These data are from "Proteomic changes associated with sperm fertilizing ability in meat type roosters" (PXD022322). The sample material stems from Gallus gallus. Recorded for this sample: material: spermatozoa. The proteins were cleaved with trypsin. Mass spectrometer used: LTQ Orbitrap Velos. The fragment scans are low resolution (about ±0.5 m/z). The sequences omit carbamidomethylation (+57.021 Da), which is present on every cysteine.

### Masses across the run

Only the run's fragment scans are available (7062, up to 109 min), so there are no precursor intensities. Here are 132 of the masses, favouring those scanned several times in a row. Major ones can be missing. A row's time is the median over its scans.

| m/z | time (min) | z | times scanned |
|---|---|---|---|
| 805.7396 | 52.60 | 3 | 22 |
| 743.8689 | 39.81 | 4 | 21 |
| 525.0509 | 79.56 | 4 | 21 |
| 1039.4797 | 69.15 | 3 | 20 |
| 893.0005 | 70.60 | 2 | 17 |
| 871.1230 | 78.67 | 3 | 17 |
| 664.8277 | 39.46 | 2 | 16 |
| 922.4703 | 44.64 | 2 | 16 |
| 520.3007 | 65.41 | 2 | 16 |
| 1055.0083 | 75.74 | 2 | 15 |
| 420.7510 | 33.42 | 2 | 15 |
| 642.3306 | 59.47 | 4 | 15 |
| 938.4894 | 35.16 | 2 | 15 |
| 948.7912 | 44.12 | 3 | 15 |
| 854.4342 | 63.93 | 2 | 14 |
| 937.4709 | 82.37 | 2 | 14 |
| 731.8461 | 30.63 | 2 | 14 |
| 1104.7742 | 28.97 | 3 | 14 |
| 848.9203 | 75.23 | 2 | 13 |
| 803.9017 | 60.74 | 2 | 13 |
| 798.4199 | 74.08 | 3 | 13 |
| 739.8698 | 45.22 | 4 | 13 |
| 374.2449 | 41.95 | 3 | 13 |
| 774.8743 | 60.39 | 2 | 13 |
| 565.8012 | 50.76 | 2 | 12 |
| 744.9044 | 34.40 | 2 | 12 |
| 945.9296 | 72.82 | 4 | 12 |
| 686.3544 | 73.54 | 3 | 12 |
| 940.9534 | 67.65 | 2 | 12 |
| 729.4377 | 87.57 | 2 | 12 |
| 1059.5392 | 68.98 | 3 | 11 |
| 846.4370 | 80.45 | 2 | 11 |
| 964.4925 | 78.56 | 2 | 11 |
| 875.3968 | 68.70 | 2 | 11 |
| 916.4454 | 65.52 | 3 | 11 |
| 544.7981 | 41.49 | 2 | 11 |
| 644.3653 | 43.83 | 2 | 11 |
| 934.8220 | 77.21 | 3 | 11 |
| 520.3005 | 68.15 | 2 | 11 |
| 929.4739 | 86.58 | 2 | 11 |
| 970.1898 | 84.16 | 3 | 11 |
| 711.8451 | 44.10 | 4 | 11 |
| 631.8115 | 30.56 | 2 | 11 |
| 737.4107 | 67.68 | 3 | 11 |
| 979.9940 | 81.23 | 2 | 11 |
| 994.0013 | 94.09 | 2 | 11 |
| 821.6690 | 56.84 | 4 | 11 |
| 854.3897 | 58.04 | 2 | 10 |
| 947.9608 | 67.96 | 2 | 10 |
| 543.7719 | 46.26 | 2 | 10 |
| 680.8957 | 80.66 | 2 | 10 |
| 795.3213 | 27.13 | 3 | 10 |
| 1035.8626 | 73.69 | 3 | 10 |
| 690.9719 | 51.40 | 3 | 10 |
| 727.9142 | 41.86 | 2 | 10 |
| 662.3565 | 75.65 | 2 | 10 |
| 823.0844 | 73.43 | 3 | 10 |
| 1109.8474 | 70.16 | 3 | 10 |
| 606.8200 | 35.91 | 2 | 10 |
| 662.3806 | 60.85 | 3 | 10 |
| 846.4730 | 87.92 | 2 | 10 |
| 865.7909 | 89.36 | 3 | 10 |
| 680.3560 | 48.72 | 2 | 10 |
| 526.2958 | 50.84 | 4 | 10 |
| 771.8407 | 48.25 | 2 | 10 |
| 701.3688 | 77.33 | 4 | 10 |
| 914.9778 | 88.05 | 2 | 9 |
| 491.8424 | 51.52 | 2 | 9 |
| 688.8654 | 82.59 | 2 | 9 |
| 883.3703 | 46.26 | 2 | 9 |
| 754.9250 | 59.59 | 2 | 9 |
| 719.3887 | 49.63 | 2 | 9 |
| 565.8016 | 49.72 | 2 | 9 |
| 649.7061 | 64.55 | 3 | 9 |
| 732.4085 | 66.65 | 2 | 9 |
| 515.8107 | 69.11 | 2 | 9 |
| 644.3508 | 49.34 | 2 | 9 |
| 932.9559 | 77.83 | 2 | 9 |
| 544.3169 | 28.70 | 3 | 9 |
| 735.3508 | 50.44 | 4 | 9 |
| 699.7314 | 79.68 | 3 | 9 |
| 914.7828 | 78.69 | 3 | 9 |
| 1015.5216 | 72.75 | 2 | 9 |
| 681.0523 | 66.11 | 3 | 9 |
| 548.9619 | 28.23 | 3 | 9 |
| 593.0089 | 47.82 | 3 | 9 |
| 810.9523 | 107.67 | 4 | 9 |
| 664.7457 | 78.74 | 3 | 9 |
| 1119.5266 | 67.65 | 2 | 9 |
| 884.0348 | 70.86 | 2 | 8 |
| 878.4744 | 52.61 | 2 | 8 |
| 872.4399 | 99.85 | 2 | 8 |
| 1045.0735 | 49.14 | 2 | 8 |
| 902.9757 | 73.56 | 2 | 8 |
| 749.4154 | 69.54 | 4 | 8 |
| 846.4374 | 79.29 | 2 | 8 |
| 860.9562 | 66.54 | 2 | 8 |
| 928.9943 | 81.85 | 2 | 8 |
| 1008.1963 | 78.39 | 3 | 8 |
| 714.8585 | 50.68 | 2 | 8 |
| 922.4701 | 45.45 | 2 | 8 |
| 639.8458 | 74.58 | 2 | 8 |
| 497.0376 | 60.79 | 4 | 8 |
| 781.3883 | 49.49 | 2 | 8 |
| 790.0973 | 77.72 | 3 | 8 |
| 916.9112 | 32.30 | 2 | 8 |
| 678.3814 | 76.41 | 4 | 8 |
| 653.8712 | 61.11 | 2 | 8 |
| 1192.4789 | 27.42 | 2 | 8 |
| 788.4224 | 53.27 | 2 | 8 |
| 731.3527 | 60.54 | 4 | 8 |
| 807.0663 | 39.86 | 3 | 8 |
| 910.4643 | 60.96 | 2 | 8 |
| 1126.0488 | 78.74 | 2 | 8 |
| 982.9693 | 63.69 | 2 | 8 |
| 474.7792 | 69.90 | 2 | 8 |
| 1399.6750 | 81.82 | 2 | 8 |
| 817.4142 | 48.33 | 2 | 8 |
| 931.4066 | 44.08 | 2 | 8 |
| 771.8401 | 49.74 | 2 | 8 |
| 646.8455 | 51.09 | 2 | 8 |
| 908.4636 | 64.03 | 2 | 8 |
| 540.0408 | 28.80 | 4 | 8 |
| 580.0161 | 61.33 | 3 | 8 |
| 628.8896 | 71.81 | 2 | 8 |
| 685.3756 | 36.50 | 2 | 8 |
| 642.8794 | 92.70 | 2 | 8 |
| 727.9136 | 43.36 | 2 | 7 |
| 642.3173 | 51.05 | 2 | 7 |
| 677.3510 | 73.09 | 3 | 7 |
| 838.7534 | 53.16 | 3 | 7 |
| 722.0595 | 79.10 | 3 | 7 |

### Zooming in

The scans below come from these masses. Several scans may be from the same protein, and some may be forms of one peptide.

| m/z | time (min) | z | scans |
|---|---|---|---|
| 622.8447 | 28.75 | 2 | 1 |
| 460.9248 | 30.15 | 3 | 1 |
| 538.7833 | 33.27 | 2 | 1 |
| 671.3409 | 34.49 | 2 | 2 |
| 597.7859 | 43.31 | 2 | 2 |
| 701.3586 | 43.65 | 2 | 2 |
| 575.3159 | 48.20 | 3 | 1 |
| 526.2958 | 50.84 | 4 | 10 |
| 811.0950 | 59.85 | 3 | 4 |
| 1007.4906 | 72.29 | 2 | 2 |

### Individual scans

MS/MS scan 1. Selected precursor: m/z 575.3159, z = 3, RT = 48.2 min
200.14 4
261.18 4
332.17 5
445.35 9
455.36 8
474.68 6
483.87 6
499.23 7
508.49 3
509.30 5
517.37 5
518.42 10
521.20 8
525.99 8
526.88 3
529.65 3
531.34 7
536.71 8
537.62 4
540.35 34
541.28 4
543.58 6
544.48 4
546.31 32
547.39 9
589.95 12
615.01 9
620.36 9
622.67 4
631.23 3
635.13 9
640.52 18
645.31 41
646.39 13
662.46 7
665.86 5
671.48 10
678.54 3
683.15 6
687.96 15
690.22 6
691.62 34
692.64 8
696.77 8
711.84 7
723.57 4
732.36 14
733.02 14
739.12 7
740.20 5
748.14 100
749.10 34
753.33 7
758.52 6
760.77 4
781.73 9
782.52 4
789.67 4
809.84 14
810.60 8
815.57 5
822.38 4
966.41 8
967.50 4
Possible sequences:
#1 NHVVAVSDSGLVTIAGGK, 99%
Protein: Glycerol-3-phosphate dehydrogenase (GPD2, F1NCA2)
Ions assigned: {"y4": 332.17, "y5": 445.35, "y6": 546.31, "y7": 645.31, "y8": 758.52, "y9": 815.57, "y11++": 509.30, "b5": 521.20, "b6": 620.36, "b8": 822.38, "b9++": 455.36, "b10": 966.41, "b10++": 483.87, "b11++": 540.35, "b12++": 589.95, "b13++": 640.52, "b15++": 732.36, "y6 isotope": 547.39, "y7 isotope": 646.39, "b10 isotope": 967.50}

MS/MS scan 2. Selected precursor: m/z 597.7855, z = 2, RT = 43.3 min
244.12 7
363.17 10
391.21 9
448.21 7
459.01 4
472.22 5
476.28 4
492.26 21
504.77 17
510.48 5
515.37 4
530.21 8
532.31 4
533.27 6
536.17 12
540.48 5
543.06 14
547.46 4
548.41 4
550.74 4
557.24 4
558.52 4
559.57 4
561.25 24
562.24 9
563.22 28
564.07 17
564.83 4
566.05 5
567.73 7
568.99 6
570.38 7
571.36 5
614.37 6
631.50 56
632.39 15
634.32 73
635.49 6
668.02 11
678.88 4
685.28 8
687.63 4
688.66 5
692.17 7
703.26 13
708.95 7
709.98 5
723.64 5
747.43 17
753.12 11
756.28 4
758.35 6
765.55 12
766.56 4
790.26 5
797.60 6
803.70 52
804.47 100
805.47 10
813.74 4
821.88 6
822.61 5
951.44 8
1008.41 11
Possible sequences:
#1 DAGFGIAASEEK, 99%
Protein: NME/NM23 family member 8 (NME8, A0A1D5PUV4)
Ions assigned: {"y4": 492.26, "y5": 563.22, "y6": 634.32, "y7": 747.43, "y8": 804.47, "y9": 951.44, "y9++": 476.28, "y10": 1008.41, "y10++": 504.77, "b3": 244.12, "b4": 391.21, "b5": 448.21, "b6": 561.25, "b8": 703.26, "b7-H2O": 614.37, "b8-H2O": 685.28, "a4": 363.17, "a6": 533.27, "b6 isotope": 562.24, "y6 isotope": 635.49, "y8 isotope": 805.47}

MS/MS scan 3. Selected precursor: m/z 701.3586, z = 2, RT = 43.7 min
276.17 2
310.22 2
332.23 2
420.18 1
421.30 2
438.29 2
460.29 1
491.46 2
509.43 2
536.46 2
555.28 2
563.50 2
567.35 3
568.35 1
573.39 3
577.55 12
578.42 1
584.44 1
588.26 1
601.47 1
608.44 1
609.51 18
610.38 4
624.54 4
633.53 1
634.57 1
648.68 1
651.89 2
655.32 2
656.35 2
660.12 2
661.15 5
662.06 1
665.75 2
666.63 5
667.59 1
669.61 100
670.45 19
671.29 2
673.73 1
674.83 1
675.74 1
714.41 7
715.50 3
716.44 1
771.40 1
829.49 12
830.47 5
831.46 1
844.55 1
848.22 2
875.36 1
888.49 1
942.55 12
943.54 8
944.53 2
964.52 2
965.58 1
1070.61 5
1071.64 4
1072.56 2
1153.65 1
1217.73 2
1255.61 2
Possible sequences:
#1 AIM[Oxidation]KLDFEQYK, 99%
Protein: Glycerol-3-phosphate dehydrogenase (GPD2, F1NCA2)
Ions assigned: {"y3": 438.29, "y4": 567.35, "y5": 714.41, "y6": 829.49, "y7": 942.55, "y8": 1070.61, "y9++": 609.51, "b3": 332.23, "b5": 573.39, "y3-NH3": 421.30, "b5-H2O": 555.28, "y4 isotope": 568.35, "y5 isotope": 715.50, "y6 isotope": 830.47, "y7 isotope": 943.54}

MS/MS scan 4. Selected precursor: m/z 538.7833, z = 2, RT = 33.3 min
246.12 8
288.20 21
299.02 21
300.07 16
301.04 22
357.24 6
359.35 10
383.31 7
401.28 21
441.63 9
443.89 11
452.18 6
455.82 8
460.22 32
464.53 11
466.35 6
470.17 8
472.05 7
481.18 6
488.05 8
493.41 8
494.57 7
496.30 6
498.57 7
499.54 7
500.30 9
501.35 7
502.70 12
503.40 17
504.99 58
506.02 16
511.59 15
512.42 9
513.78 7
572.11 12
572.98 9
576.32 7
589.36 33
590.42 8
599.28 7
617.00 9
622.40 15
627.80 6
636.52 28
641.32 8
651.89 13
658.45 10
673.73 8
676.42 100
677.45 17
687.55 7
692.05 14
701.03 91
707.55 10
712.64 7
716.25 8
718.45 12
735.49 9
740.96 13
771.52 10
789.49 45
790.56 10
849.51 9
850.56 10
Possible sequences:
#1 TGELSETIAR, 99%
Protein: Sperm associated antigen 17 (SPAG17, A0A8V0ZU97)
Ions assigned: {"y2": 246.12, "y3": 359.35, "y5": 589.36, "y6": 676.42, "y7": 789.49, "b3": 288.20, "b4": 401.28, "b7": 718.45, "y6-H2O": 658.45, "y7-H2O": 771.52, "b4-H2O": 383.31, "b6-H2O": 599.28, "y4 or y8++": 460.22, "y5 isotope": 590.42, "y6 isotope": 677.45, "y7 isotope": 790.56}

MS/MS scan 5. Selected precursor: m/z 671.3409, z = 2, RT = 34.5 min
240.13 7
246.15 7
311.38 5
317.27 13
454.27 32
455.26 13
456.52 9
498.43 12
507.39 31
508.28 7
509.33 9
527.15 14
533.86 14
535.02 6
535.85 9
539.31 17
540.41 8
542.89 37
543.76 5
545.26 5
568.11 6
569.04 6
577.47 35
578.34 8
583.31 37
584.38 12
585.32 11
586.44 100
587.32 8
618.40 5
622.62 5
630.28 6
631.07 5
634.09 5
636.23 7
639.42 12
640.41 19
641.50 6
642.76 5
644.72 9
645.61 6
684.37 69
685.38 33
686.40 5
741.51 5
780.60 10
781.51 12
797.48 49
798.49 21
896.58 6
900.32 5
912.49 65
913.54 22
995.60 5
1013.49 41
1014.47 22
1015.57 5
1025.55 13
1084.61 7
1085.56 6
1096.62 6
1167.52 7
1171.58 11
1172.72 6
Possible sequences:
#1 GLSATDLTEHAAR, 99%
Protein: Acetyl-CoA acyltransferase 2 (ACAA2, A0A8V0Y9E4)
Ions assigned: {"y2": 246.15, "y3": 317.27, "y4": 454.27, "y5": 583.31, "y6": 684.37, "y7": 797.48, "y8": 912.49, "y9": 1013.49, "y9++": 507.39, "y10": 1084.61, "y10++": 542.89, "y11": 1171.58, "y11++": 586.44, "b6": 545.26, "b10": 1025.55, "b11": 1096.62, "b12": 1167.52, "y9-H2O": 995.60, "y9-H2O++": 498.43, "y10-H2O++": 533.86, "y11-H2O++": 577.47, "b3-H2O": 240.13, "b7-H2O": 640.41, "b8-H2O": 741.51, "y4 isotope": 455.26, "y5 isotope": 584.38, "b7-H2O isotope": 641.50, "y6 isotope": 685.38, "y7 isotope": 798.49, "y8 isotope": 913.54, "y9 isotope": 1014.47, "y10 isotope": 1085.56, "y11 isotope": 1172.72}

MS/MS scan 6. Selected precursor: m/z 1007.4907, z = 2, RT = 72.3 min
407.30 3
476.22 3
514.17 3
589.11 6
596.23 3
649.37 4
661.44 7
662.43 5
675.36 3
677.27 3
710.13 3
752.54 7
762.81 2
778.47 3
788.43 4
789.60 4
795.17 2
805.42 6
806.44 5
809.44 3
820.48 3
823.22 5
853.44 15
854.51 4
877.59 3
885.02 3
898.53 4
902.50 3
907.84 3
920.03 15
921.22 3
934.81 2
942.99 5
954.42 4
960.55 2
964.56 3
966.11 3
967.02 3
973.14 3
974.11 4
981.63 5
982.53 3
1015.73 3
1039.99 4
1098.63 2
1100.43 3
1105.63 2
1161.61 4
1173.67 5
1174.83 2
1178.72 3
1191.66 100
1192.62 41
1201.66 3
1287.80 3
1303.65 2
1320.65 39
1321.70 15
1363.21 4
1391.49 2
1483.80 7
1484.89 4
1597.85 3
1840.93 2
Possible sequences:
#1 ISSENYEPLQTYLEATR, 99%
Protein: Sperm associated antigen 17 (SPAG17, A0A8V0ZU97)
Ions assigned: {"y4": 476.22, "y6": 752.54, "y7": 853.44, "y8": 981.63, "y10": 1191.66, "y11": 1320.65, "y12": 1483.80, "y13": 1597.85, "b7": 823.22, "b8": 920.03, "b10": 1161.61, "y8-NH3": 964.56, "y10-H2O": 1173.67, "y11-NH3": 1303.65, "b5-NH3": 514.17, "b6-NH3": 677.27, "b7-H2O": 805.42, "b8-H2O": 902.50, "y7 isotope": 854.51, "b8 isotope": 921.22, "y8 isotope": 982.53, "y10-H2O isotope": 1174.83, "y10 isotope": 1192.62, "y11 isotope": 1321.70, "y12 isotope": 1484.89}

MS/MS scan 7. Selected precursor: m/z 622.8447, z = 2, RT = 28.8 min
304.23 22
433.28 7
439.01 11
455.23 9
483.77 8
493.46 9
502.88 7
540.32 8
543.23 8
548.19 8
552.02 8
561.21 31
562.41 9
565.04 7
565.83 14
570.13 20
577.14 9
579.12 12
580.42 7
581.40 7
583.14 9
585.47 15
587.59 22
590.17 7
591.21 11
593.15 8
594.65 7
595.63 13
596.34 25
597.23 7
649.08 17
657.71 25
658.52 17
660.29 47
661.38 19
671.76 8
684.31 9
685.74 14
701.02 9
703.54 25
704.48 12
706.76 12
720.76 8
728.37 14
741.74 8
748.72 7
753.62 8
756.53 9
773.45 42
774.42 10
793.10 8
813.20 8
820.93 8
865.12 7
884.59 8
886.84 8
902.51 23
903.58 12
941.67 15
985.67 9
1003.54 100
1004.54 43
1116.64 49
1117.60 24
Possible sequences:
#1 KITELVQEER, 99%
Protein: NME/NM23 family member 8 (NME8, A0A1D5PUV4)
Ions assigned: {"y2": 304.23, "y3": 433.28, "y4": 561.21, "y5": 660.29, "y6": 773.45, "y7": 902.51, "y8": 1003.54, "y9": 1116.64, "b5": 585.47, "b8": 941.67, "y7-H2O": 884.59, "b4-NH3": 455.23, "y4 isotope": 562.41, "y5 isotope": 661.38, "y6 isotope": 774.42, "y7 isotope": 903.58, "y8 isotope": 1004.54, "y9 isotope": 1117.60}

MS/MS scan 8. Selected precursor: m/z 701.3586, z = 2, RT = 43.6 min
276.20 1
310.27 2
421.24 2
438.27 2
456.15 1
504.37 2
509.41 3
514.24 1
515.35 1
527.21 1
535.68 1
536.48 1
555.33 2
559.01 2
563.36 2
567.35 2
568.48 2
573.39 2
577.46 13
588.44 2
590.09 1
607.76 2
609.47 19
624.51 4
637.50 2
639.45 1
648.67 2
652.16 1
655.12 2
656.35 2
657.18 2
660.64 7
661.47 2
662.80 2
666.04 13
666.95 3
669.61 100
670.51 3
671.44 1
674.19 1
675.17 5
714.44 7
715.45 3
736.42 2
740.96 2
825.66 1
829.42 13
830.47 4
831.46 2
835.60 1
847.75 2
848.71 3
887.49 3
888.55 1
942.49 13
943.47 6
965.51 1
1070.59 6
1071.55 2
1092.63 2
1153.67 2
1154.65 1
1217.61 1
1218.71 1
The same precursor as scan 3 and at about the same time. The peaks in common include that scan's b5, y5, y6, y7, y8 and y9++.
Possible sequences:
#1 AIM[Oxidation]KLDFEQYK, 99%
Protein: Glycerol-3-phosphate dehydrogenase (GPD2, F1NCA2)
Ions assigned: {"y5": 714.44, "y6": 829.42, "y7": 942.49, "y8": 1070.59, "y9++": 609.47, "y10++": 666.04, "b5": 573.39, "y5 isotope": 715.45, "y6 isotope": 830.47, "y7 isotope": 943.47, "y8 isotope": 1071.55}

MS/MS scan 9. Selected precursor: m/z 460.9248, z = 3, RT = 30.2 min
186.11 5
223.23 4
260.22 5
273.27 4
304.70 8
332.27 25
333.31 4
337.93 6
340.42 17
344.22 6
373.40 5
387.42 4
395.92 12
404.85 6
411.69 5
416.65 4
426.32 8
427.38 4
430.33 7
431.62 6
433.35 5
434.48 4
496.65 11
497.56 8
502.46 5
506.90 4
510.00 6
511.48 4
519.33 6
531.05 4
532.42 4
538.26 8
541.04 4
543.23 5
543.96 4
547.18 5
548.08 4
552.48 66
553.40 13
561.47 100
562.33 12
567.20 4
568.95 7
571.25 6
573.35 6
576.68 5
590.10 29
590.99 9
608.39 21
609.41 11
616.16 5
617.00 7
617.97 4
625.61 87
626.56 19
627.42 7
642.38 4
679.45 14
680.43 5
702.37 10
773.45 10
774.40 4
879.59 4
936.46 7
Possible sequences:
#1 MKEIAEAYLGKK, 99%
Protein: Heat shock 70 kDa protein (P08106)
Ions assigned: {"y3": 332.27, "y5": 608.39, "y6": 679.45, "y6++": 340.42, "y7++": 404.85, "y8": 879.59, "y9++": 496.65, "y10++": 561.47, "y11++": 625.61, "b2": 260.22, "b5": 573.35, "b6": 702.37, "b7": 773.45, "b8": 936.46, "y7-H2O++": 395.92, "y10-H2O++": 552.48, "y5 isotope": 609.41, "y6 isotope": 680.43, "b7 isotope": 774.40}

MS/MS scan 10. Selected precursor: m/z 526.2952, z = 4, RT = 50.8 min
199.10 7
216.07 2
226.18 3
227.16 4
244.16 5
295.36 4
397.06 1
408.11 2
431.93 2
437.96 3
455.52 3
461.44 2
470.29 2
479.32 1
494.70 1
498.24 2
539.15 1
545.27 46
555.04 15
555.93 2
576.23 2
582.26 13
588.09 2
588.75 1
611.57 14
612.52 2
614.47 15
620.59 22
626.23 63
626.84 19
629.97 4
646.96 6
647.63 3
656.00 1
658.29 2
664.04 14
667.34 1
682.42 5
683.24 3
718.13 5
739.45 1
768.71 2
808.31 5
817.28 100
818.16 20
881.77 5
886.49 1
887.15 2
Possible sequences:
#1 IINEPTAAAIAYGLDKKGTR, 99%
Protein: Heat shock 70 kDa protein (P08106)
Ions assigned: {"y5++": 295.36, "y8++": 437.96, "y10++": 555.04, "y11++": 611.57, "y11+++": 408.11, "y12++": 646.96, "y13++": 682.42, "y14++": 718.13, "y15++": 768.71, "y16+++": 545.27, "y17+++": 588.09, "y18+++": 626.23, "y19+++": 664.04, "b2": 227.16, "a2": 199.10, "y7 or y16++": 817.28}

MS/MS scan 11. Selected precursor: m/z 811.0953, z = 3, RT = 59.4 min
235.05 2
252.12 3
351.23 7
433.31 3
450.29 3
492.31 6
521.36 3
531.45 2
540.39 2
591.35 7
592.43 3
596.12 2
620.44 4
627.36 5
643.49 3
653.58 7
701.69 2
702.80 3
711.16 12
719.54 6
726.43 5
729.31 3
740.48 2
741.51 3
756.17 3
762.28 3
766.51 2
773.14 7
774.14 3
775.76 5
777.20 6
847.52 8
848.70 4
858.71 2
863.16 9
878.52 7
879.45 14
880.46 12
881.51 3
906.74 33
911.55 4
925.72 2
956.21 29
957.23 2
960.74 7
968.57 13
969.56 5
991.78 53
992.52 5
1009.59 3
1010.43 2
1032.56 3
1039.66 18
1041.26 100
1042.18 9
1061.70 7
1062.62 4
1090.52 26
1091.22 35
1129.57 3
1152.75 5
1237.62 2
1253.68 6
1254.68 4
Relative to scan 1, this peptide measures about 707.34 Da heavier. Recurring here: that scan's b5 and b6. Shifted by that mass, divided by the ion's charge: that scan's y4 to 1039.66 (y9 here), y5 to 1152.75 (y10 here), y6 to 1253.68 (y11 here), y11++ to 863.16 (y16++ here).
Possible sequences:
#1 NHVVAVSDSGLVTIAGGKWTTYR, 99%
Protein: Glycerol-3-phosphate dehydrogenase (GPD2, F1NCA2)
Ions assigned: {"y5": 726.43, "y7": 911.55, "y8": 968.57, "y9": 1039.66, "y10": 1152.75, "y11": 1253.68, "y11++": 627.36, "y16++": 863.16, "y17++": 906.74, "y18++": 956.21, "y19++": 991.78, "y20++": 1041.26, "y21++": 1090.52, "b2": 252.12, "b3": 351.23, "b4": 450.29, "b5": 521.36, "b6": 620.44, "b4-NH3": 433.31, "y8 isotope": 969.56, "y11 isotope": 1254.68}

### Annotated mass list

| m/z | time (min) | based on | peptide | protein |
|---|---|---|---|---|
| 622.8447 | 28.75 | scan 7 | KITELVQEER | NME8 |
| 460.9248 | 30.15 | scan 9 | MKEIAEAYLGKK | Heat shock 70 kDa protein (P08106) |
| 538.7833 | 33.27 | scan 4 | TGELSETIAR | SPAG17 |
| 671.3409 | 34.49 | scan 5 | GLSATDLTEHAAR | ACAA2 |
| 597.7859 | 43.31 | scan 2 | DAGFGIAASEEK | NME8 |
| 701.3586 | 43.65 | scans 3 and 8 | AIM[Oxidation]KLDFEQYK | GPD2 |
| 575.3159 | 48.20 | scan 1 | NHVVAVSDSGLVTIAGGK | GPD2 |
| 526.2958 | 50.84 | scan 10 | IINEPTAAAIAYGLDKKGTR | Heat shock 70 kDa protein (P08106) |
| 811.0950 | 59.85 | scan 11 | NHVVAVSDSGLVTIAGGKWTTYR | GPD2 |
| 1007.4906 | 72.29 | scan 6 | ISSENYEPLQTYLEATR | SPAG17 |

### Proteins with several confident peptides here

- Scans 1, 3, 8 and 11: 3 peptides of Glycerol-3-phosphate dehydrogenase (GPD2, F1NCA2). These scans cover residues 125-135 and 419-441 of its 727 residues.
- Scans 2 and 7: 2 peptides of NME/NM23 family member 8 (NME8, A0A1D5PUV4). These scans cover residues 109-118 and 183-194 of its 579 residues.
- Scans 4 and 6: 2 peptides of Sperm associated antigen 17 (SPAG17, A0A8V0ZU97). These scans cover residues 263-279 and 1504-1513 of its 2228 residues.
- Scans 9 and 10: 2 peptides of Heat shock 70 kDa protein (P08106). These scans cover residues 128-139 and 173-192 of its 634 residues.